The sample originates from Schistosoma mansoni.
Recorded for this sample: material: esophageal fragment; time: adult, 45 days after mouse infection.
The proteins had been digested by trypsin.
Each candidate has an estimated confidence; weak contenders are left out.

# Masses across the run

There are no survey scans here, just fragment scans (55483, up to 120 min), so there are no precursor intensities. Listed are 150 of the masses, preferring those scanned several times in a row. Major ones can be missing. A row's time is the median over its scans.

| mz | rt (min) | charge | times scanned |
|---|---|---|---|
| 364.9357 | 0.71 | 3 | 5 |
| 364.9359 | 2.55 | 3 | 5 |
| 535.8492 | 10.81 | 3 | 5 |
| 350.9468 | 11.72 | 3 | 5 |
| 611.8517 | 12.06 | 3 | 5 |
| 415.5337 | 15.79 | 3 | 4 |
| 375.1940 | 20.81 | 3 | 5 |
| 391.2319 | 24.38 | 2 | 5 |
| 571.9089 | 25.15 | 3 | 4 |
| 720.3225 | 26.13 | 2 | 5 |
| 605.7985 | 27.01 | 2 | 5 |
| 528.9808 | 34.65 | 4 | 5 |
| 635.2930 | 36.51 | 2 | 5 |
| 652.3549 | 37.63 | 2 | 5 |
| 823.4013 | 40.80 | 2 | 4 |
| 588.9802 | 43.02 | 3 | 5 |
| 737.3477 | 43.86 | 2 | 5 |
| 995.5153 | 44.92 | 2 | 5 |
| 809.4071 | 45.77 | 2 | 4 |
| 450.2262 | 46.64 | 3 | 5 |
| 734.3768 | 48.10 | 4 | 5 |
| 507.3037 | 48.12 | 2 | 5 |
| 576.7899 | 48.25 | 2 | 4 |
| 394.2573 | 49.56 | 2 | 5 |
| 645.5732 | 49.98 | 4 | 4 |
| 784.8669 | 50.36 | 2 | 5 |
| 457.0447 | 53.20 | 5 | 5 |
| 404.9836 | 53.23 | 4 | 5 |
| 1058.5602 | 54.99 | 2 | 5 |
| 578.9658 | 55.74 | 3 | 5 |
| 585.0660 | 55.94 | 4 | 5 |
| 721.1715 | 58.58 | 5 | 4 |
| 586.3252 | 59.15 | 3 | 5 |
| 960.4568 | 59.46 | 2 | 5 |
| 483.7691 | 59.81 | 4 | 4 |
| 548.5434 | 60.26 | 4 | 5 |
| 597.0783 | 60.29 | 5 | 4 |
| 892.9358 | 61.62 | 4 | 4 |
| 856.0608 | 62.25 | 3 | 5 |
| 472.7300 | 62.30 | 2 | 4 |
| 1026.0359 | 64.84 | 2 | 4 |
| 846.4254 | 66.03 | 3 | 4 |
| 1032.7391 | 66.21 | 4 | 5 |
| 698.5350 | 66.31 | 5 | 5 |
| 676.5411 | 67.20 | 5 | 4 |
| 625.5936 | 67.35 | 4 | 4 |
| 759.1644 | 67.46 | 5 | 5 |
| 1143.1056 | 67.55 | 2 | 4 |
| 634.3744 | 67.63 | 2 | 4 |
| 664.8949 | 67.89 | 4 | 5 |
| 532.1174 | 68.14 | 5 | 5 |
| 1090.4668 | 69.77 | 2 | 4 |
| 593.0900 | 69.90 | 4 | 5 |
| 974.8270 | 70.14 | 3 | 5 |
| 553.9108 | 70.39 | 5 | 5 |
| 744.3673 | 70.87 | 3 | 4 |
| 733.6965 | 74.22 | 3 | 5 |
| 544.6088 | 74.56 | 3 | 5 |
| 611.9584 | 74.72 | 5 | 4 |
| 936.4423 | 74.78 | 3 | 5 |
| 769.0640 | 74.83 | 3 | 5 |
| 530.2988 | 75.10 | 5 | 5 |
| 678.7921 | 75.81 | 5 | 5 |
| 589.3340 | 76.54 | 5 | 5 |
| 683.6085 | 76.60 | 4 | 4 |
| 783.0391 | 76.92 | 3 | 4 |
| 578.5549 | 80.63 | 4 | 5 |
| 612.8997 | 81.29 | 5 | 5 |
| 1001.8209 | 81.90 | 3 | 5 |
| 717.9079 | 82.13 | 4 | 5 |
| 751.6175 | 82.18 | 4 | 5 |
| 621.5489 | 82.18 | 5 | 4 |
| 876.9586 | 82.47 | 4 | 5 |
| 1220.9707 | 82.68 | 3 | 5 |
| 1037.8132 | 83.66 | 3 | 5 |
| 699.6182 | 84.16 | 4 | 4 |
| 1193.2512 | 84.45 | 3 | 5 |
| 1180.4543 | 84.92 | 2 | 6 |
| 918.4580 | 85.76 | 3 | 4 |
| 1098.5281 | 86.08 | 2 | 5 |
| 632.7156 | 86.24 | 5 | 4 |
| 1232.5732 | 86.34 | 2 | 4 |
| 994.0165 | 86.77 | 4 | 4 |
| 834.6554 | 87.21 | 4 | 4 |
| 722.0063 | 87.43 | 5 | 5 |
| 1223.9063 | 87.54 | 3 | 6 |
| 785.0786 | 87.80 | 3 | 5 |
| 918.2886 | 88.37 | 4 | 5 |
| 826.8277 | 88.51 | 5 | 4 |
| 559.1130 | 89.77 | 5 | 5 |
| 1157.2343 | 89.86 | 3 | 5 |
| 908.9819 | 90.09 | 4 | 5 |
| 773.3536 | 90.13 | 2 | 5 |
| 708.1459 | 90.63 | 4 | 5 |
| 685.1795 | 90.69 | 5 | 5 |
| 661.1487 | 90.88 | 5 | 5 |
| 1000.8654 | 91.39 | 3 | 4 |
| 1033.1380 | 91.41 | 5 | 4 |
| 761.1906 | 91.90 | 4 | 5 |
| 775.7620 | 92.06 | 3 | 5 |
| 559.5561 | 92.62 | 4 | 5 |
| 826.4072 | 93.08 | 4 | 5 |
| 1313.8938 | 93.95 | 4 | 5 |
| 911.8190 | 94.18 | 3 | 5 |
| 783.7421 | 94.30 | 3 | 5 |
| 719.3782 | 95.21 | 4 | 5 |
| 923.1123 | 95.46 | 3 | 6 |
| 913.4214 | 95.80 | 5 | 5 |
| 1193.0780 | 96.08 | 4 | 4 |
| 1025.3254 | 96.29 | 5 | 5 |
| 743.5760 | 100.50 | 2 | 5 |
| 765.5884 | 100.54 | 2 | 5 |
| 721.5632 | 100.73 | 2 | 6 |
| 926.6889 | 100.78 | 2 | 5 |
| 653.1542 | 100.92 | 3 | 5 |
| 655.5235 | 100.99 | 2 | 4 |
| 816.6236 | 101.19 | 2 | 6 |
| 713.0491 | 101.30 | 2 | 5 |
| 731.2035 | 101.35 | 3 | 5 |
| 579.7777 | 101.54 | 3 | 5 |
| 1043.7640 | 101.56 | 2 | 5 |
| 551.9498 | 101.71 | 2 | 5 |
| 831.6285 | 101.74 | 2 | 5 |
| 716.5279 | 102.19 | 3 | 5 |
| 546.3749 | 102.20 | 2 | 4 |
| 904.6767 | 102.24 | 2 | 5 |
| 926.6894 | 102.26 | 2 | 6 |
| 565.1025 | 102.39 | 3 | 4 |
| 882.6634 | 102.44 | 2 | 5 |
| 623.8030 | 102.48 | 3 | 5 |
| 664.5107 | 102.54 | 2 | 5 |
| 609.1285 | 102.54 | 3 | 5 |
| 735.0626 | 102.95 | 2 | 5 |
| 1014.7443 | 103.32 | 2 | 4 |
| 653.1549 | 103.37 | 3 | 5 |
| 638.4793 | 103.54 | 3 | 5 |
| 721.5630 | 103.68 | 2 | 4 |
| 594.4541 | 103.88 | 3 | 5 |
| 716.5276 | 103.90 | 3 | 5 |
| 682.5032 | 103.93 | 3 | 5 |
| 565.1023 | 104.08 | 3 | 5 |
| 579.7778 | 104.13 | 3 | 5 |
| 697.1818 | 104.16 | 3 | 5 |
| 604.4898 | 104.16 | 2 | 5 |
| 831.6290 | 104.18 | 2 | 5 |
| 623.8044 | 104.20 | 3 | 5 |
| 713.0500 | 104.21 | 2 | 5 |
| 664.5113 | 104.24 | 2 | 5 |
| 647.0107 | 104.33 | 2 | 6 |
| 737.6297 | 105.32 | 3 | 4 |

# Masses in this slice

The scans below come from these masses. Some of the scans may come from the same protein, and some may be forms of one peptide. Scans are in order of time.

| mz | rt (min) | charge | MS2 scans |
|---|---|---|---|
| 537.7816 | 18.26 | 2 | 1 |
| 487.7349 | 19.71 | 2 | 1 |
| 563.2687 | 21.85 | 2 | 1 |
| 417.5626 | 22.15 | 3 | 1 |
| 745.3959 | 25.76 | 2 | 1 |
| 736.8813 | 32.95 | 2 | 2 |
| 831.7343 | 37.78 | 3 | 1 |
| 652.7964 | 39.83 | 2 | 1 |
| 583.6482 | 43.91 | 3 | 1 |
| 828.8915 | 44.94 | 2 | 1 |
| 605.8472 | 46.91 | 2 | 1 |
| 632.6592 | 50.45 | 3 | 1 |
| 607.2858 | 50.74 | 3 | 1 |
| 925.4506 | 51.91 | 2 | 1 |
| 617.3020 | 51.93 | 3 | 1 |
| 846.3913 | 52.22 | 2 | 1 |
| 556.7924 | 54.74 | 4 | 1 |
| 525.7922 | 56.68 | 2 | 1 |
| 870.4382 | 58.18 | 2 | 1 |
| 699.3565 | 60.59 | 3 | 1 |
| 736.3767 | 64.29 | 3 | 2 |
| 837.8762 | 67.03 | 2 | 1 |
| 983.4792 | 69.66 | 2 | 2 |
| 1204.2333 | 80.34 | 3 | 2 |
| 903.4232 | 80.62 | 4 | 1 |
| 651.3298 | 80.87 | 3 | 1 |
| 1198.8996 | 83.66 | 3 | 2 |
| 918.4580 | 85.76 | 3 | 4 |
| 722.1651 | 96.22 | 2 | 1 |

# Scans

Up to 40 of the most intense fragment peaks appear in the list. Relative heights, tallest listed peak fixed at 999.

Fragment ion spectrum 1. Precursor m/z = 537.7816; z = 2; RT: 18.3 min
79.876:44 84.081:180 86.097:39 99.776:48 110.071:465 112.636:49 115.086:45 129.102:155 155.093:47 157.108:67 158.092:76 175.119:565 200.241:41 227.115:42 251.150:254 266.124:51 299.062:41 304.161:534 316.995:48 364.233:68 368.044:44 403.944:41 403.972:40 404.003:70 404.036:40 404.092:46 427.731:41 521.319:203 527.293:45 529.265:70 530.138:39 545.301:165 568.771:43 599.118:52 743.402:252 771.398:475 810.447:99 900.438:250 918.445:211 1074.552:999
Proposed sequence: KDREEIER
Confidence in the match: about even, 50%
Protein: Lyst-interacting protein, putative (A0A3Q0KTT9), if the peptide is right
Annotated peaks: 84.081 (imm. K-NH3), 86.097 (imm. L/I), 157.108 (y1-H2O), 158.092 (y1-NH3), 175.119 (y1), 304.161 (y2), 743.402 (a6), 771.398 (b6), 900.438 (b7), 1074.552 (prec)

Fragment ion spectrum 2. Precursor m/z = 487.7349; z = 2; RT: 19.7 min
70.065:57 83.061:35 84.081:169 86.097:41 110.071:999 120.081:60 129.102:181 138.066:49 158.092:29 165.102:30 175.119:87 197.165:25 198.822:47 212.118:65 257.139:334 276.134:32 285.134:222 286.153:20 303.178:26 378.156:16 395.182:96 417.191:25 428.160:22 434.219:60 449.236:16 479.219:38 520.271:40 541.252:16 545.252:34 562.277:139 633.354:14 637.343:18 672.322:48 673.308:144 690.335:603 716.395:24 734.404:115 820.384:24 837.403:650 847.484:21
Proposed sequence: HFQQMGAR
Confidence in the match: almost certain, 99%
Protein: Peptidase_M16 domain-containing protein (A0A5K4FD16)
Annotated peaks: 110.071 (imm. H), 120.081 (imm. F), 158.092 (y1-NH3), 175.119 (y1), 257.139 (a2), 276.134 (internal FQ), 285.134 (b2), 286.153 (y3-NH3), 303.178 (y3), 395.182 (b3-H2O), 417.191 (y4-NH3), 434.219 (y4), 479.219 (prec-NH3++), 541.252 (b4), 545.252 (y5-NH3), 562.277 (y5), 673.308 (y6-NH3), 690.335 (y6), 820.384 (y7-NH3), 837.403 (y7)
Probable second peptide in the scan: KITIATNSK, charge 2, m/z 488.30; its peaks: 449.236 (y4), 520.271 (y5), 633.354 (y6), 734.404 (y7), 847.484 (y8)

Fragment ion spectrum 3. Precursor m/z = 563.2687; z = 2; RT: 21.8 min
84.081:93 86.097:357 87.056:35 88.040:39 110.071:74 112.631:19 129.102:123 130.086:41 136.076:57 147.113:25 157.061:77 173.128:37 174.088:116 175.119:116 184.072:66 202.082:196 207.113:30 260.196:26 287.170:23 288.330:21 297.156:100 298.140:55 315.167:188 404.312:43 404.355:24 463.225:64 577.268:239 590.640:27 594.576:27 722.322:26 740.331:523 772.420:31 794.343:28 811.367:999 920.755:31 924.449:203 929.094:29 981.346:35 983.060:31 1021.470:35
Proposed sequence: NSLAYNSNSR
Confidence in the match: almost certain, 99%
Protein: Transformer-2-related (G4VMJ2)
Annotated peaks: 86.097 (imm. L/I), 87.056 (a1), 136.076 (imm. Y), 174.088 (a2), 175.119 (y1), 184.072 (b2-H2O), 202.082 (b2), 287.170 (a3), 297.156 (b3-H2O), 298.140 (b3-NH3), 315.167 (b3), 463.225 (y4), 577.268 (y5), 722.322 (y6-H2O), 740.331 (y6), 794.343 (y7-NH3), 811.367 (y7), 924.449 (y8)

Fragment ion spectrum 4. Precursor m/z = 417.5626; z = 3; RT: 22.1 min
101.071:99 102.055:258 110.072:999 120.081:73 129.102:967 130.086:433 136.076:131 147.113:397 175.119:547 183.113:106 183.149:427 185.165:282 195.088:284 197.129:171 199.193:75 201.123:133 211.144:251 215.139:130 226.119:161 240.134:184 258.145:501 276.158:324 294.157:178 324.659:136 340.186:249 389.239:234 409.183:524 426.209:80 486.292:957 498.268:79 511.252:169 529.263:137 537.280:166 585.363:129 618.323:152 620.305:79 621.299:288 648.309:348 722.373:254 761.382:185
Proposed sequence: HGVDKEVPIEK
Confidence in the match: almost certain, 99%
Protein: Microtubule-associated protein RP/EB family member 1 (G4VQH7)
Annotated peaks: 102.055 (imm. E), 110.072 (imm. H), 129.102 (y1-H2O), 130.086 (y1-NH3), 147.113 (y1), 183.149 (internal PI-CO), 195.088 (b2), 197.129 (internal VP), 211.144 (internal PI), 258.145 (y2-H2O), 276.158 (y2), 294.157 (b3), 324.659 (b6-H2O++), 340.186 (internal PIE), 389.239 (y3), 409.183 (b4), 486.292 (y4), 537.280 (b5), 585.363 (y5), 648.309 (b6-H2O)

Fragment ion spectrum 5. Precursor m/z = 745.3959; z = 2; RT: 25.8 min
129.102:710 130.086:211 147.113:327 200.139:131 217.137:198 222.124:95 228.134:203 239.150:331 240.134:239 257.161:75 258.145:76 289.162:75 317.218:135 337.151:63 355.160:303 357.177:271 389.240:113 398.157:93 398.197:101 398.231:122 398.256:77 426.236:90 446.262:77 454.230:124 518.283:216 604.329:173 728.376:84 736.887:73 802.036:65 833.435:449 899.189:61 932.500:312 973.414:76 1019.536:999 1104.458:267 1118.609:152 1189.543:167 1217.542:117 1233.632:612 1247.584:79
Proposed sequence: QKDVSVTQSAEGIK
Confidence in the match: almost certain, 99%
Protein: Peptidase_M16 domain-containing protein (A0A5K4FD16)
Annotated peaks: 129.102 (y1-H2O), 130.086 (y1-NH3), 147.113 (y1), 239.150 (b2-H2O), 240.134 (b2-NH3), 257.161 (b2), 317.218 (y3), 355.160 (b3-NH3), 446.262 (y4), 454.230 (b4-NH3), 604.329 (y6), 736.887 (prec-NH3++), 833.435 (y8), 932.500 (y9), 1019.536 (y10), 1118.609 (y11), 1233.632 (y12)

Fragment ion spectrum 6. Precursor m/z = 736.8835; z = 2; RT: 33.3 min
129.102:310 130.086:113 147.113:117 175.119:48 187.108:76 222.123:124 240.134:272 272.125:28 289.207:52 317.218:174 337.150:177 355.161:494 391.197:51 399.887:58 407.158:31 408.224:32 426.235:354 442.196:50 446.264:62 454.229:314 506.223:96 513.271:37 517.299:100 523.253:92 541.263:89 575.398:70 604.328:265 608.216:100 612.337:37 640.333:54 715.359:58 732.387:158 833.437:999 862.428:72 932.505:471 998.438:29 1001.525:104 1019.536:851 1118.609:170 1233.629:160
Against scan 5, this peptide measures about 17.02 Da lighter. The peaks in common include scan 5's y3, y4, y6, y8, y9, y10, y11 and y12. Shifted by that mass: scan 5's b2 to 240.134.
Proposed sequence: (pyro)-QKDVSVTQSAEGIK
Confidence in the match: almost certain, 99%
Protein: Peptidase_M16 domain-containing protein (A0A5K4FD16)
Annotated peaks: 129.102 (y1-H2O), 130.086 (y1-NH3), 147.113 (y1), 187.108 (internal VS), 222.123 (b2-H2O), 240.134 (b2), 317.218 (y3), 337.150 (b3-H2O), 355.161 (b3), 426.235 (a4), 446.264 (y4), 454.229 (b4), 513.271 (a5), 517.299 (y5), 523.253 (b5-H2O), 541.263 (b5), 604.328 (y6), 612.337 (a6), 640.333 (b6), 715.359 (y7-NH3), 732.387 (y7), 833.437 (y8), 932.505 (y9), 1001.525 (y10-H2O), 1019.536 (y10), 1118.609 (y11), 1233.629 (y12)

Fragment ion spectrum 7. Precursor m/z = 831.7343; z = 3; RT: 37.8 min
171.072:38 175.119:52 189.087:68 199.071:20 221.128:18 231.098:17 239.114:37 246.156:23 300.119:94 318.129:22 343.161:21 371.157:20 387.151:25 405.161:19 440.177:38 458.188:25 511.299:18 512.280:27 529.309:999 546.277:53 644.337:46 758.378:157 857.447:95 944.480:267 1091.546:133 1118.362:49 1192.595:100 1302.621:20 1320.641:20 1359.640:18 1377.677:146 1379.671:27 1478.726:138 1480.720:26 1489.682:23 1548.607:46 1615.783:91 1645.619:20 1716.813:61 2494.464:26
Proposed sequence: STESATTVTHTGQTFSVNDPSVAR
Confidence in the match: almost certain, 99%
Protein: Zinc finger CHCC-type domain-containing protein (A0A5K4F6T6)
Annotated peaks: 175.119 (y1), 189.087 (b2), 231.098 (internal TE), 239.114 (internal TH), 246.156 (y2), 300.119 (b3-H2O), 318.129 (b3), 387.151 (b4-H2O), 405.161 (b4), 458.188 (b5-H2O), 511.299 (y5-H2O), 512.280 (y5-NH3), 529.309 (y5), 546.277 (y10++), 644.337 (y6), 758.378 (y7), 857.447 (y8), 944.480 (y9), 1091.546 (y10), 1192.595 (y11), 1320.641 (y12), 1377.677 (y13), 1478.726 (y14), 1615.783 (y15)

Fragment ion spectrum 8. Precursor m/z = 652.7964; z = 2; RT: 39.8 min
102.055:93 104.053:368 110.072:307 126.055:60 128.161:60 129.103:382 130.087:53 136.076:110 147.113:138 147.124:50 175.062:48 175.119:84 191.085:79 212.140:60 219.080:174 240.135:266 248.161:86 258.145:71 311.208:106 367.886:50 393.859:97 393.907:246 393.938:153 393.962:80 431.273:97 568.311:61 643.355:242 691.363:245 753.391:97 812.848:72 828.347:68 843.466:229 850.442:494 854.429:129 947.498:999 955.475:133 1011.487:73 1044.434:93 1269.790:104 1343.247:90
Proposed sequence: MSMTYGTDGITK
Confidence in the match: almost certain, 99%
Protein: Putative sorting and assembly machinery (Sam50) protein (A0A3Q0KSI1)
Annotated peaks: 104.053 (imm. M), 129.103 (y1-H2O), 130.087 (y1-NH3), 136.076 (imm. Y), 147.113 (y1), 191.085 (a2), 219.080 (b2), 248.161 (y2), 691.363 (y7), 854.429 (y8), 955.475 (y9)

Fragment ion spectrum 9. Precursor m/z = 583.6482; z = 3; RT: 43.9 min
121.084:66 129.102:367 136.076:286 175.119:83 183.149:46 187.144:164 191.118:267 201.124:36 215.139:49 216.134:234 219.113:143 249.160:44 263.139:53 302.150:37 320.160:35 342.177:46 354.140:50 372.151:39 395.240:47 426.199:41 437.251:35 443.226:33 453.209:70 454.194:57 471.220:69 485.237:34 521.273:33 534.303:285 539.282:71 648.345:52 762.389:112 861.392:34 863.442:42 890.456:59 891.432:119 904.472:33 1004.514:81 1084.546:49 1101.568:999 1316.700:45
Proposed sequence: FATISKPLENNPYVR
Confidence in the match: almost certain, 99%
Protein: Putative sorting and assembly machinery (Sam50) protein (A0A3Q0KSI1)
Annotated peaks: 136.076 (imm. Y), 175.119 (y1), 187.144 (internal TI-CO), 191.118 (a2), 201.124 (internal IS), 215.139 (internal TI), 216.134 (internal SK), 219.113 (b2), 263.139 (internal YV), 302.150 (b3-H2O), 320.160 (b3), 437.251 (y3), 471.220 (internal LENN), 534.303 (y4), 648.345 (y5), 762.389 (y6), 891.432 (y7), 1004.514 (y8), 1101.568 (y9), 1316.700 (y11)

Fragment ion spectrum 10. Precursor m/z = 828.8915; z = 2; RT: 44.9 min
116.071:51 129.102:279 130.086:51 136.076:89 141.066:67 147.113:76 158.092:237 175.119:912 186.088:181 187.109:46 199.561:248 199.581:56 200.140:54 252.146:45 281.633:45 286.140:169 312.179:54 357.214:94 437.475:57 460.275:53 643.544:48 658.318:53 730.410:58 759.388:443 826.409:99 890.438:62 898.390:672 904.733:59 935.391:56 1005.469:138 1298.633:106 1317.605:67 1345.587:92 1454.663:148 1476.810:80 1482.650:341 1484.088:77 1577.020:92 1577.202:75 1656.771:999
Proposed sequence: unassigned

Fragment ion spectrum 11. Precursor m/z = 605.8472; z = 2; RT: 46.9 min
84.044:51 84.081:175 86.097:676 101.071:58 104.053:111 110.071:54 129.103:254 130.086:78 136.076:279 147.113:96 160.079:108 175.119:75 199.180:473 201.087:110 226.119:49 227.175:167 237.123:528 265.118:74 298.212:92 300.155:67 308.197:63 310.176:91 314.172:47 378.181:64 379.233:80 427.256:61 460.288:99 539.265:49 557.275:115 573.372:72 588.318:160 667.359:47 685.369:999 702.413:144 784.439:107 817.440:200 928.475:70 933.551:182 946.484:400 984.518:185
Proposed sequence: LIAEVPPIAC(cam)K
Confidence in the match: almost certain, 99%
Protein: Zinc finger CHCC-type domain-containing protein (A0A5K4F6T6)
Annotated peaks: 84.044 (imm. E-H2O), 84.081 (imm. K-NH3), 86.097 (imm. L/I), 129.103 (y1-H2O), 130.086 (y1-NH3), 147.113 (y1), 199.180 (a2), 201.087 (internal AE), 227.175 (b2), 298.212 (b3), 300.155 (internal AEV), 308.197 (internal PPI), 314.172 (internal IAE), 378.181 (y3), 379.233 (internal PPIA), 427.256 (b4), 539.265 (internal PPIAC(cam)), 588.318 (y5), 685.369 (y6), 702.413 (b7-H2O), 784.439 (y7), 984.518 (y9)
Probable second peptide in the scan: TYEDEITALR, charge 2, m/z 605.80; its peaks: 175.119 (y1), 265.118 (b2), 460.288 (y4), 573.372 (y5), 817.440 (y7), 946.484 (y8)

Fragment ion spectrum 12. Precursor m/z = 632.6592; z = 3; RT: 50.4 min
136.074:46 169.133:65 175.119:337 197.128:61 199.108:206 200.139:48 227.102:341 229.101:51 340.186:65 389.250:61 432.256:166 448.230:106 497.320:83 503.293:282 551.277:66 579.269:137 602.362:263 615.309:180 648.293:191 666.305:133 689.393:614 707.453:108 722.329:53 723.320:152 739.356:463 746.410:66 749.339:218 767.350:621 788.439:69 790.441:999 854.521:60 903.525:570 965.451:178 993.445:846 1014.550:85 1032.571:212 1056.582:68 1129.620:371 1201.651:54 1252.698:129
Proposed sequence: RSFGMSTPELTSVNLTR
Confidence in the match: almost certain, 99%
Protein: Peptidase_M16 domain-containing protein (A0A5K4FD16)
Annotated peaks: 175.119 (y1), 199.108 (internal TP), 227.102 (internal PE), 340.186 (internal PEL), 389.250 (y3), 448.230 (b4), 503.293 (y4), 551.277 (a5), 579.269 (b5), 602.362 (y5), 648.293 (b6-H2O), 666.305 (b6), 689.393 (y6), 739.356 (a7), 749.339 (b7-H2O), 767.350 (b7), 790.441 (y7), 903.525 (y8), 965.451 (a9), 993.445 (b9), 1014.550 (y9-H2O), 1032.571 (y9), 1129.620 (y10)

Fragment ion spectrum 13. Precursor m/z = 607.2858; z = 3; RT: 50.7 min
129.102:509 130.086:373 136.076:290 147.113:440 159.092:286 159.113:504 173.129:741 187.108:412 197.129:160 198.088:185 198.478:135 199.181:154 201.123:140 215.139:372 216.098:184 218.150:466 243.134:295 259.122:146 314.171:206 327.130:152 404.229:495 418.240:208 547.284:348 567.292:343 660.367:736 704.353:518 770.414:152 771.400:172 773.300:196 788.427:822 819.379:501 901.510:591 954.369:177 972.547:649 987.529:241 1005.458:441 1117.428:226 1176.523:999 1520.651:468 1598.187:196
Proposed sequence: VSIGGTEGNWDHYWAK
Confidence in the match: almost certain, 99%
Protein: Putative sorting and assembly machinery (Sam50) protein (A0A3Q0KSI1)
Annotated peaks: 129.102 (y1-H2O), 130.086 (y1-NH3), 136.076 (imm. Y), 147.113 (y1), 159.092 (imm. W), 159.113 (a2), 187.108 (b2), 198.088 (internal GGT-H2O), 201.123 (y2-NH3), 216.098 (internal GGT), 218.150 (y2), 404.229 (y3), 567.292 (y4), 704.353 (y5), 819.379 (y6), 1005.458 (y7), 1176.523 (y9), 1520.651 (y13)

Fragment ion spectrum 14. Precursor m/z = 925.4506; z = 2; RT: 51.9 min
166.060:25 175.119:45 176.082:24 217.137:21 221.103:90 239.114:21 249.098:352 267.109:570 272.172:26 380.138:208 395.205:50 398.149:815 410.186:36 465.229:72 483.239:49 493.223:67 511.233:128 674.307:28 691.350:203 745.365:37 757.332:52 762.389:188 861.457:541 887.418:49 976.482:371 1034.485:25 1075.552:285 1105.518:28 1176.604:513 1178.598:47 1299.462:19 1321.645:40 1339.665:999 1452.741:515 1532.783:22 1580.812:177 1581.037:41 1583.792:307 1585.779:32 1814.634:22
Proposed sequence: EHMIYTVDVAPNFASR
Confidence in the match: almost certain, 99%
Protein: Peptidase_M16 domain-containing protein (A0A5K4FD16)
Annotated peaks: 175.119 (y1), 239.114 (a2), 249.098 (b2-H2O), 267.109 (b2), 380.138 (b3-H2O), 398.149 (b3), 483.239 (a4), 493.223 (b4-H2O), 511.233 (b4), 691.350 (y6), 745.365 (y7-NH3), 757.332 (b6-H2O), 762.389 (y7), 861.457 (y8), 976.482 (y9), 1075.552 (y10), 1176.604 (y11), 1321.645 (y12-H2O), 1339.665 (y12), 1452.741 (y13), 1583.792 (y14)

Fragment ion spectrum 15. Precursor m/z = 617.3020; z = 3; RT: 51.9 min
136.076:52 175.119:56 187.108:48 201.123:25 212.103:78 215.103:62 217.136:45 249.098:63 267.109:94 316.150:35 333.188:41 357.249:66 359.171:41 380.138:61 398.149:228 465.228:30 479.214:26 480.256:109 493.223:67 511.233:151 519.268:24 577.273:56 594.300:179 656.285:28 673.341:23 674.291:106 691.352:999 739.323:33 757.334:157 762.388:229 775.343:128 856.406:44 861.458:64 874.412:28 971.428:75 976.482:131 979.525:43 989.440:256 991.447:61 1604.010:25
The same neutral mass as scan 14, at another charge and at about the same time. Shared peaks include scan 14's b2, b3, b4, y1, y6, y7, y8 and y9.
Proposed sequence: EHMIYTVDVAPNFASR
Confidence in the match: almost certain, 99%
Protein: Peptidase_M16 domain-containing protein (A0A5K4FD16)
Annotated peaks: 136.076 (imm. Y), 175.119 (y1), 187.108 (internal VD-CO), 201.123 (internal TV), 212.103 (internal PN), 215.103 (internal VD), 249.098 (b2-H2O), 267.109 (b2), 316.150 (internal TVD), 333.188 (y3), 359.171 (internal PNF), 380.138 (b3-H2O), 398.149 (b3), 479.214 (internal YTVD), 480.256 (y4), 493.223 (b4-H2O), 511.233 (b4), 577.273 (y5-NH3), 594.300 (y5), 656.285 (b5-H2O), 673.341 (y6-H2O), 674.291 (b5), 691.352 (y6), 757.334 (b6-H2O), 762.388 (y7), 775.343 (b6), 856.406 (b7-H2O), 861.458 (y8), 874.412 (b7), 971.428 (b8-H2O), 976.482 (y9), 989.440 (b8)

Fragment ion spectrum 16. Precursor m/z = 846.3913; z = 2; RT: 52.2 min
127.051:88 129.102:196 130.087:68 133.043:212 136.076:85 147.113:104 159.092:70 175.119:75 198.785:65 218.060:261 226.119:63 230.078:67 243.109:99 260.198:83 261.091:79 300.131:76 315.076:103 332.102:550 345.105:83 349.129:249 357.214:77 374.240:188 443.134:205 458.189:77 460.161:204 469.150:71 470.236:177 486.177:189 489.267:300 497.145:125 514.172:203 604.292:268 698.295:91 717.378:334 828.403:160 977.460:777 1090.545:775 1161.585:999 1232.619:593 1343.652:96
Proposed sequence: C(cam)GNQAALMELDDNLK
Confidence in the match: almost certain, 99%
Protein: Serine/threonine-protein phosphatase (C1LZY9)
Annotated peaks: 129.102 (y1-H2O), 130.087 (y1-NH3), 133.043 (a1), 147.113 (y1), 218.060 (b2), 230.078 (internal DN), 243.109 (internal NQ), 260.198 (y2), 261.091 (internal ME), 300.131 (internal GNQ), 315.076 (b3-NH3), 332.102 (b3), 345.105 (internal DDN), 357.214 (y3-NH3), 374.240 (y3), 443.134 (b4-NH3), 458.189 (internal LDDN), 460.161 (b4), 489.267 (y4), 514.172 (b5-NH3), 604.292 (y5), 698.295 (b7-NH3), 717.378 (y6), 828.403 (y7-H2O), 977.460 (y8), 1090.545 (y9), 1161.585 (y10), 1232.619 (y11), 1343.652 (y12-NH3)

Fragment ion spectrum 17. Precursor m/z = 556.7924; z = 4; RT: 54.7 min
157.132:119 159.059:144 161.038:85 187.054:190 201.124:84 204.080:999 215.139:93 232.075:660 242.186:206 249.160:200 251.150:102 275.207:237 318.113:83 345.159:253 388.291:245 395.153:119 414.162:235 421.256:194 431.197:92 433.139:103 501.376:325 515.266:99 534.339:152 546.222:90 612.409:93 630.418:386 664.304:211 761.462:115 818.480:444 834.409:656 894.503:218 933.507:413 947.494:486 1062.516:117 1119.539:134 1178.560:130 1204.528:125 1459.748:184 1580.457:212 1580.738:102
Proposed sequence: C(cam)ALGIIHPNSDIDGMEILKK
Confidence in the match: almost certain, 99%
Protein: Peptidase_M16 domain-containing protein (A0A5K4FD16)
Annotated peaks: 204.080 (a2), 232.075 (b2), 242.186 (internal LK), 251.150 (internal IH), 275.207 (y2), 318.113 (internal GME), 345.159 (b3), 388.291 (y3), 414.162 (internal PNSD), 421.256 (internal GIIH), 431.197 (internal GMEI), 433.139 (internal DGME), 501.376 (y4), 515.266 (b5), 612.409 (y5-H2O), 630.418 (y5), 761.462 (y6), 818.480 (y7), 933.507 (y8), 1178.560 (b11), 1459.748 (y13)

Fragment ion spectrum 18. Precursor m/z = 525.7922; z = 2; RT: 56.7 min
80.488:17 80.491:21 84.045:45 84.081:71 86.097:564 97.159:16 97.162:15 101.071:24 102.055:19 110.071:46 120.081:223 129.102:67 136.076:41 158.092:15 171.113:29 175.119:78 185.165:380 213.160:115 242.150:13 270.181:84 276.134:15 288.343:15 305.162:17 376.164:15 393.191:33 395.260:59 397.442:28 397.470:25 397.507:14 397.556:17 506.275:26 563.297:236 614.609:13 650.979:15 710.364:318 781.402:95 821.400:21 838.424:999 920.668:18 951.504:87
Proposed sequence: VLGAFGLSMR
Confidence in the match: almost certain, 99%
Protein: Transformer-2-related (G4VMJ2)
Annotated peaks: 86.097 (imm. L/I), 120.081 (imm. F), 158.092 (y1-NH3), 171.113 (internal LG), 175.119 (y1), 185.165 (a2), 213.160 (b2), 242.150 (internal LGA), 270.181 (b3), 276.134 (internal GAF), 376.164 (y3-NH3), 393.191 (y3), 506.275 (y4), 563.297 (y5), 710.364 (y6), 781.402 (y7), 821.400 (y8-NH3), 838.424 (y8), 951.504 (y9)

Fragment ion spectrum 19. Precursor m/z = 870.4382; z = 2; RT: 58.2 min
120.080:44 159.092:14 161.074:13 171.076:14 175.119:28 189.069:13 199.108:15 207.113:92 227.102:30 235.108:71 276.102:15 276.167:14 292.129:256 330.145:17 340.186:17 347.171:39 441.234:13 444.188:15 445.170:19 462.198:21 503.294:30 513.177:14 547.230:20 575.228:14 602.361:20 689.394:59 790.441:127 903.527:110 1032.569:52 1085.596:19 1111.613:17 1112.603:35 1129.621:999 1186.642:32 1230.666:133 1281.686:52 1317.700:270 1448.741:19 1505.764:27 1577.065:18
Against scan 12, this peptide measures about 156.09 Da lighter. Shared peaks include that scan's y1, y4, y5, y6, y7, y8, y9 and y10. Moved by the same mass: scan 12's b4 to 292.129 (b3 here).
Proposed sequence: SFGMSTPELTSVNLTR
Confidence in the match: almost certain, 99%
Protein: Peptidase_M16 domain-containing protein (A0A5K4FD16)
Annotated peaks: 120.080 (imm. F), 161.074 (internal GM-CO), 175.119 (y1), 189.069 (internal GM), 199.108 (internal TP), 207.113 (a2), 227.102 (internal PE), 235.108 (b2), 276.102 (internal GMS), 276.167 (y2), 292.129 (b3), 340.186 (internal PEL), 441.234 (internal TPEL), 503.294 (y4), 602.361 (y5), 689.394 (y6), 790.441 (y7), 903.527 (y8), 1032.569 (y9), 1111.613 (y10-H2O), 1112.603 (y10-NH3), 1129.621 (y10), 1230.666 (y11), 1317.700 (y12), 1448.741 (y13), 1505.764 (y14)

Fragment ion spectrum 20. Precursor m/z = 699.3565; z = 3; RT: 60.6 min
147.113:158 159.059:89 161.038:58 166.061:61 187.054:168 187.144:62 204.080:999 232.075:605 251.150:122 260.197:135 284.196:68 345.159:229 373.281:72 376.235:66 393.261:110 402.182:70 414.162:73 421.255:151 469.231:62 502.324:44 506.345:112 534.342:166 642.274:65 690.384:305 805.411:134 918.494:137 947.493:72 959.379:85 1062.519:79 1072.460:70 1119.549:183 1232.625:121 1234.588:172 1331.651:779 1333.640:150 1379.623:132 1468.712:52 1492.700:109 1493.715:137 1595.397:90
Compared with scan 17, the neutral mass is about 128.09 Da lighter. The peaks in common include scan 17's b2 and b3. Shifted by that mass: scan 17's y2 to 147.113 (y1 here), y3 to 260.197 (y2 here), y4 to 373.281 (y3 here), y5 to 502.324 (y4 here), y7 to 690.384 (y6 here).
Proposed sequence: C(cam)ALGIIHPNSDIDGMEILK
Confidence in the match: almost certain, 99%
Protein: Peptidase_M16 domain-containing protein (A0A5K4FD16)
Annotated peaks: 147.113 (y1), 187.144 (y3++), 204.080 (a2), 232.075 (b2), 251.150 (internal IH), 260.197 (y2), 284.196 (internal LGI), 345.159 (b3), 373.281 (y3), 402.182 (b4), 414.162 (internal PNSD), 421.255 (internal GIIH), 502.324 (y4), 642.274 (internal PNSDID), 690.384 (y6), 805.411 (y7), 918.494 (y8), 1234.588 (y11), 1331.651 (y12), 1468.712 (y13)

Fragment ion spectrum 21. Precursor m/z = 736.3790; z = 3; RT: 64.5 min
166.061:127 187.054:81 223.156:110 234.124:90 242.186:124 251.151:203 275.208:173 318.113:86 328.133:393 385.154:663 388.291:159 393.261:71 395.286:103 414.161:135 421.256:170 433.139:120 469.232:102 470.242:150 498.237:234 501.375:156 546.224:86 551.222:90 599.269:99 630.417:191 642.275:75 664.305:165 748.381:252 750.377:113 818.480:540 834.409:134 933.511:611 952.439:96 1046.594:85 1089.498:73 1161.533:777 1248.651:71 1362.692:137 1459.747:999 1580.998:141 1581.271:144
Relative to scan 17, the neutral mass is about 17.03 Da lighter. The peaks in common include that scan's y2, y3, y4, y5, y7, y8 and y13. Shifted by that mass: that scan's b3 to 328.133, b5 to 498.237, b11 to 1161.533.
Proposed sequence: C(pyrocam)ALGIIHPNSDIDGMEILKK
Confidence in the match: more likely than not, 70%
Protein: Peptidase_M16 domain-containing protein (A0A5K4FD16), if the peptide is right
Annotated peaks: 187.054 (a2), 223.156 (internal IH-CO), 242.186 (internal LK), 251.151 (internal IH), 275.208 (y2), 318.113 (internal GME), 328.133 (b3), 385.154 (b4), 388.291 (y3), 414.161 (internal PNSD), 421.256 (internal GIIH), 433.139 (internal DGME), 470.242 (a5), 498.237 (b5), 501.375 (y4), 630.417 (y5), 642.275 (internal PNSDID), 748.381 (b7), 818.480 (y7), 933.511 (y8), 1046.594 (y9), 1161.533 (b11), 1248.651 (y11), 1362.692 (y12), 1459.747 (y13)

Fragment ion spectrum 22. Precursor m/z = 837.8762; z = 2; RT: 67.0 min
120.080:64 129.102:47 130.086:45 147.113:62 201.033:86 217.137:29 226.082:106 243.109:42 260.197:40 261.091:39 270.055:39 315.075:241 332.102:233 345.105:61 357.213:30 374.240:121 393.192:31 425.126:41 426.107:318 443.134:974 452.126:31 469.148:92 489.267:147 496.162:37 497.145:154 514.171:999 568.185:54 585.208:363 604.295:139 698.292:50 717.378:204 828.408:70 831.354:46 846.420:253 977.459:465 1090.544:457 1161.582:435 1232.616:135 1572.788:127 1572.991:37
Against scan 16, this peptide measures about 17.03 Da lighter. The peaks in common include that scan's y3, y4, y5, y6, y8, y9, y10 and y11. Moved by the same mass: that scan's b2 to 201.033, b3 to 315.075, b4 to 443.134.
Proposed sequence: C(pyrocam)GNQAALMELDDNLK
Confidence in the match: more likely than not, 75%
Protein: Serine/threonine-protein phosphatase (C1LZY9), if the peptide is right
Annotated peaks: 129.102 (y1-H2O), 130.086 (y1-NH3), 147.113 (y1), 201.033 (b2), 243.109 (internal NQ), 260.197 (y2), 261.091 (internal ME), 315.075 (b3), 345.105 (internal DDN), 357.213 (y3-NH3), 374.240 (y3), 425.126 (b4-H2O), 426.107 (b4-NH3), 443.134 (b4), 489.267 (y4), 496.162 (b5-H2O), 497.145 (b5-NH3), 514.171 (b5), 568.185 (b6-NH3), 585.208 (b6), 604.295 (y5), 698.292 (b7), 717.378 (y6), 828.408 (y7-H2O), 846.420 (y7), 977.459 (y8), 1090.544 (y9), 1161.582 (y10), 1232.616 (y11)

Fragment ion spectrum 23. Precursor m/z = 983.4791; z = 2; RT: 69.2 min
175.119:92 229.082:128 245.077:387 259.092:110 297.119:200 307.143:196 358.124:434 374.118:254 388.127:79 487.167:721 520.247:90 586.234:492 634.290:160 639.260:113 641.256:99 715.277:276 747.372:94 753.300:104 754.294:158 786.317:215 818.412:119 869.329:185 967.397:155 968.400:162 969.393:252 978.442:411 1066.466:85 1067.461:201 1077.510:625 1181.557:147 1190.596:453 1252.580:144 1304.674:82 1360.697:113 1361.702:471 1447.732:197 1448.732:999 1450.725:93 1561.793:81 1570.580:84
Proposed sequence: GSC(cam)TISGLIVC(cam)ALNGSSNR
Confidence in the match: almost certain, 99%
Protein: Peptidase_M16 domain-containing protein (A0A5K4FD16)
Annotated peaks: 175.119 (y1), 388.127 (b4-H2O), 520.247 (y5), 634.290 (y6), 747.372 (y7), 818.412 (y8), 978.442 (y9), 1077.510 (y10), 1190.596 (y11), 1360.697 (y13), 1447.732 (y14)

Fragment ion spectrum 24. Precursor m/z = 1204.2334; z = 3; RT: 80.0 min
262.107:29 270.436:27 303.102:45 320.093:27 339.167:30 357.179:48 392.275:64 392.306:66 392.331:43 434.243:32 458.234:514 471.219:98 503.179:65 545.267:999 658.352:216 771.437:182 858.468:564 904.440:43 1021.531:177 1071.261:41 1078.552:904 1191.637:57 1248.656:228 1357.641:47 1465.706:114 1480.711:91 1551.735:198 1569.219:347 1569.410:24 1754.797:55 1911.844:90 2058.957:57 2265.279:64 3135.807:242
Proposed sequence: NLNELGM(ox)ELLHEAAFGTSDSGC(cam)GLGYSLISPADR
Confidence in the match: highly likely, 85%
Protein: Peptidase_M16 domain-containing protein (A0A5K4FD16)
Annotated peaks: 339.167 (internal LNE-H2O), 357.179 (internal LNE), 458.234 (y4), 471.219 (b4), 545.267 (y5), 658.352 (y6), 771.437 (y7), 858.468 (y8), 1021.531 (y9), 1078.552 (y10), 1191.637 (y11), 1248.656 (y12), 1465.706 (y14), 1480.711 (b13), 1551.735 (b14), 1754.797 (y17), 2058.957 (b19)

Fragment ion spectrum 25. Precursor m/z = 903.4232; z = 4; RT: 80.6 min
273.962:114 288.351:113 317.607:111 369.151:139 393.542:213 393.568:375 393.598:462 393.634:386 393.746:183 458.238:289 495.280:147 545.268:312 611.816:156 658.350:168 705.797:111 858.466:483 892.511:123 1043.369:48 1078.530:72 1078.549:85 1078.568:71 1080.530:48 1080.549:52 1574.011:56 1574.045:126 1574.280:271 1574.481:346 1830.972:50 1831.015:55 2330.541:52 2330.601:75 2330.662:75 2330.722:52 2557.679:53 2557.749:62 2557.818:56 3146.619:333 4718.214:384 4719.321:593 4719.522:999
Same neutral mass as scan 24, in a different charge state. The peaks in common include that scan's y4, y5, y6, y8 and y10.
Proposed sequence: NLNELGM(ox)ELLHEAAFGTSDSGC(cam)GLGYSLISPADR
Confidence in the match: about even, 60%
Protein: Peptidase_M16 domain-containing protein (A0A5K4FD16), if the peptide is right
Annotated peaks: 458.238 (y4), 545.268 (y5), 658.350 (y6), 858.466 (y8), 1078.549 (y10)

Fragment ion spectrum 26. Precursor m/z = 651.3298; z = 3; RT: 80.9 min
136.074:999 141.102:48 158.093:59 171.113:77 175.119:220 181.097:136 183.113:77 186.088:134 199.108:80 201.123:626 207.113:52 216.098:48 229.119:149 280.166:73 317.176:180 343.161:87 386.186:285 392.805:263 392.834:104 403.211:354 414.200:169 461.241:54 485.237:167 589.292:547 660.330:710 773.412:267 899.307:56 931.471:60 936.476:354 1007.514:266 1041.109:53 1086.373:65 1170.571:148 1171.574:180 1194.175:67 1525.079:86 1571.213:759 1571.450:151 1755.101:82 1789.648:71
Proposed sequence: DLNAAPTVYAYLAWPMR
Confidence in the match: almost certain, 99%
Protein: Peptidase_M16 domain-containing protein (A0A5K4FD16)
Annotated peaks: 136.074 (imm. Y), 158.093 (y1-NH3), 171.113 (internal PT-CO), 175.119 (y1), 181.097 (internal PT-H2O), 186.088 (internal NA), 199.108 (internal PT), 201.123 (a2), 229.119 (b2), 343.161 (b3), 386.186 (y3-NH3), 403.211 (y3), 414.200 (b4), 461.241 (internal PTVY), 485.237 (b5), 589.292 (y4), 660.330 (y5), 773.412 (y6), 936.476 (y7), 1007.514 (y8), 1170.571 (y9), 1171.574 (y9 13C)

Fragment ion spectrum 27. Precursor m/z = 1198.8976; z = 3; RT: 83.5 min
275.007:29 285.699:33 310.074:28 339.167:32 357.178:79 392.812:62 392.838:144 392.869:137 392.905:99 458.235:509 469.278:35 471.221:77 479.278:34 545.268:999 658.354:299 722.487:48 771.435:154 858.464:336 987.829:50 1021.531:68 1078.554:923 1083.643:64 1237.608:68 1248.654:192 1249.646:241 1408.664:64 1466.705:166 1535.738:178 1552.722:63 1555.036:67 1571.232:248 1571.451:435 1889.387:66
Compared with scan 24, this peptide measures about 16.01 Da lighter. Shared peaks include that scan's y4, y5, y6, y7, y8, y9, y10 and y12. Shifted by that mass: scan 24's b14 to 1535.738.
Proposed sequence: NLNELGMELLHEAAFGTSDSGC(cam)GLGYSLISPADR
Confidence in the match: highly likely, 85%
Protein: Peptidase_M16 domain-containing protein (A0A5K4FD16)
Annotated peaks: 339.167 (internal LNE-H2O), 357.178 (internal LNE), 458.235 (y4), 471.221 (b4), 545.268 (y5), 658.354 (y6), 771.435 (y7), 858.464 (y8), 1021.531 (y9), 1078.554 (y10), 1248.654 (y12), 1249.646 (y12 13C), 1408.664 (y13), 1535.738 (b14), 1552.722 (y15)

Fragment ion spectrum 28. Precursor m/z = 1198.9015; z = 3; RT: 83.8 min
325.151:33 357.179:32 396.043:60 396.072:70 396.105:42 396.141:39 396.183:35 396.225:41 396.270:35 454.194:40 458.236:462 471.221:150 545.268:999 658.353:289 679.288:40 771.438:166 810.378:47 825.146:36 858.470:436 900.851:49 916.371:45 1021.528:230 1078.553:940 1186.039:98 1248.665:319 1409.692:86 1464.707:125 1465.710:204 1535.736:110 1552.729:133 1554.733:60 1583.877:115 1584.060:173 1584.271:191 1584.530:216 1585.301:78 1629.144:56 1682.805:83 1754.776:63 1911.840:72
The same precursor as scan 27 and at about the same time. Shared peaks include scan 27's y5, y6, y7, y8, y9, y10, y12 and y15.
Proposed sequence: NLNELGMELLHEAAFGTSDSGC(cam)GLGYSLISPADR
Confidence in the match: highly likely, 90%
Protein: Peptidase_M16 domain-containing protein (A0A5K4FD16)
Annotated peaks: 325.151 (b3-NH3), 357.179 (internal LNE), 454.194 (b4-NH3), 458.236 (y4), 471.221 (b4), 545.268 (y5), 658.353 (y6), 771.438 (y7), 858.470 (y8), 1021.528 (y9), 1078.553 (y10), 1248.665 (y12), 1464.707 (b13), 1465.710 (y14), 1535.736 (b14), 1552.729 (y15), 1682.805 (b15), 1754.776 (y17)

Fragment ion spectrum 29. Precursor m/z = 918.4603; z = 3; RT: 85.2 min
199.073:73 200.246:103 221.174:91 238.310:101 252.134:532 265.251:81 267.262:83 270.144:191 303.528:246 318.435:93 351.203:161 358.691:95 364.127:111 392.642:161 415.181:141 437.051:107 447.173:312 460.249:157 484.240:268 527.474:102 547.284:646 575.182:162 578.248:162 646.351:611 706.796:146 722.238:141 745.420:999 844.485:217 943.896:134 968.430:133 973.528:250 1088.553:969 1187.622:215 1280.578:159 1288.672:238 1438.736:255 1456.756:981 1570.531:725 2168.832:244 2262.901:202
Proposed sequence: PTDTYYNLESIPATVDEVVVSGLDR
Confidence in the match: almost certain, 99%
Protein: Putative sorting and assembly machinery (Sam50) protein (A0A3Q0KSI1)
Annotated peaks: 252.134 (internal PAT-H2O), 270.144 (internal PAT), 415.181 (b4), 460.249 (y4), 484.240 (internal PATVD), 547.284 (y5), 578.248 (b5), 646.351 (y6), 745.420 (y7), 844.485 (y8), 968.430 (b8), 973.528 (y9), 1088.553 (y10), 1187.622 (y11), 1280.578 (b11-NH3), 1288.672 (y12), 1438.736 (y14-H2O), 1456.756 (y14)

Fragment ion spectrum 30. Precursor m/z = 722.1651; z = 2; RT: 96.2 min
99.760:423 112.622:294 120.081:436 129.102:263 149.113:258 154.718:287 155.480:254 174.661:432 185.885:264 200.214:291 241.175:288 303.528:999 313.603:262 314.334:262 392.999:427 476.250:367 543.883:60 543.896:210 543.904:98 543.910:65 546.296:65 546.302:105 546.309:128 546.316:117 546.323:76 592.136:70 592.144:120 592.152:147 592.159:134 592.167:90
Proposed sequence: unassigned

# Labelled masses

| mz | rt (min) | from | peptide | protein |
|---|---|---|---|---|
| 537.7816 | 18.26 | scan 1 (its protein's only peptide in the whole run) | KDREEIER (uncertain) | Lyst-interacting protein, putative (A0A3Q0KTT9), if the peptide is right (rests on one peptide) |
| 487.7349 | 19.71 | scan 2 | HFQQMGAR | Peptidase_M16 domain-containing protein (A0A5K4FD16) |
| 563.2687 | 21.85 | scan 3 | NSLAYNSNSR | Transformer-2-related (G4VMJ2) |
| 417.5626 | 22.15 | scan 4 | HGVDKEVPIEK | Microtubule-associated protein RP/EB family member 1 (G4VQH7) |
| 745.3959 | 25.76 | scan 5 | QKDVSVTQSAEGIK | Peptidase_M16 domain-containing protein (A0A5K4FD16) |
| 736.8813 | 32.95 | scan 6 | (pyro)-QKDVSVTQSAEGIK | Peptidase_M16 domain-containing protein (A0A5K4FD16) |
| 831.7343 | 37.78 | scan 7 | STESATTVTHTGQTFSVNDPSVAR | Zinc finger CHCC-type domain-containing protein (A0A5K4F6T6) |
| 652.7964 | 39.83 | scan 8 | MSMTYGTDGITK | Putative sorting and assembly machinery (Sam50) protein (A0A3Q0KSI1) |
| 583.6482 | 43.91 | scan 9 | FATISKPLENNPYVR | Putative sorting and assembly machinery (Sam50) protein (A0A3Q0KSI1) |
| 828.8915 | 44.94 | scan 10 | unknown | - |
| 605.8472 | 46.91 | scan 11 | LIAEVPPIAC(cam)K | Zinc finger CHCC-type domain-containing protein (A0A5K4F6T6) |
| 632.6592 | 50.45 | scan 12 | RSFGMSTPELTSVNLTR | Peptidase_M16 domain-containing protein (A0A5K4FD16) |
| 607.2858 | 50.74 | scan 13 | VSIGGTEGNWDHYWAK | Putative sorting and assembly machinery (Sam50) protein (A0A3Q0KSI1) |
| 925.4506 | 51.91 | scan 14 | EHMIYTVDVAPNFASR | Peptidase_M16 domain-containing protein (A0A5K4FD16) |
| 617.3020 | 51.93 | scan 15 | EHMIYTVDVAPNFASR | Peptidase_M16 domain-containing protein (A0A5K4FD16) |
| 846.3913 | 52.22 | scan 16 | C(cam)GNQAALMELDDNLK | Serine/threonine-protein phosphatase (C1LZY9) |
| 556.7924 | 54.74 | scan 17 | C(cam)ALGIIHPNSDIDGMEILKK | Peptidase_M16 domain-containing protein (A0A5K4FD16) |
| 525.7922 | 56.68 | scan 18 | VLGAFGLSMR | Transformer-2-related (G4VMJ2) |
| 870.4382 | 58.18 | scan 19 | SFGMSTPELTSVNLTR | Peptidase_M16 domain-containing protein (A0A5K4FD16) |
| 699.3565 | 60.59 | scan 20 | C(cam)ALGIIHPNSDIDGMEILK | Peptidase_M16 domain-containing protein (A0A5K4FD16) |
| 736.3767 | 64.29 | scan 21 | C(pyrocam)ALGIIHPNSDIDGMEILKK (uncertain) | Peptidase_M16 domain-containing protein (A0A5K4FD16), if the peptide is right |
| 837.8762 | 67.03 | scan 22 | C(pyrocam)GNQAALMELDDNLK (uncertain) | Serine/threonine-protein phosphatase (C1LZY9), if the peptide is right |
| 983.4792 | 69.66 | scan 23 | GSC(cam)TISGLIVC(cam)ALNGSSNR | Peptidase_M16 domain-containing protein (A0A5K4FD16) |
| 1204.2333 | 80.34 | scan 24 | NLNELGM(ox)ELLHEAAFGTSDSGC(cam)GLGYSLISPADR | Peptidase_M16 domain-containing protein (A0A5K4FD16) |
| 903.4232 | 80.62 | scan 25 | NLNELGM(ox)ELLHEAAFGTSDSGC(cam)GLGYSLISPADR (uncertain) | Peptidase_M16 domain-containing protein (A0A5K4FD16), if the peptide is right |
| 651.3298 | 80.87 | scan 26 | DLNAAPTVYAYLAWPMR | Peptidase_M16 domain-containing protein (A0A5K4FD16) |
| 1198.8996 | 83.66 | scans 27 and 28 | NLNELGMELLHEAAFGTSDSGC(cam)GLGYSLISPADR | Peptidase_M16 domain-containing protein (A0A5K4FD16) |
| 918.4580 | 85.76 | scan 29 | PTDTYYNLESIPATVDEVVVSGLDR | Putative sorting and assembly machinery (Sam50) protein (A0A3Q0KSI1) |
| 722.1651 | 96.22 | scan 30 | unknown | - |

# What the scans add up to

- Scans 2, 5, 6, 12, 14, 15, 17, 19, 20, 23, 24, 26, 27 and 28: 10 peptides of Peptidase_M16 domain-containing protein (A0A5K4FD16). These scans cover residues 29-42, 82-106, 114-129, 167-200, 222-241 and 270-305 of its 465 residues. Scans 21 and 25 may belong here too.
- Scans 3 and 18: 2 peptides of Transformer-2-related (G4VMJ2). These scans cover residues 119-128 and 271-280 of its 327 residues.
- Scans 7 and 11: 2 peptides of Zinc finger CHCC-type domain-containing protein (A0A5K4F6T6). These scans cover residues 21-44 and 60-70 of its 114 residues.
- Scans 8, 9, 13 and 29: 4 peptides of Putative sorting and assembly machinery (Sam50) protein (A0A3Q0KSI1). These scans cover residues 2-26, 100-111 and 143-173 of its 507 residues.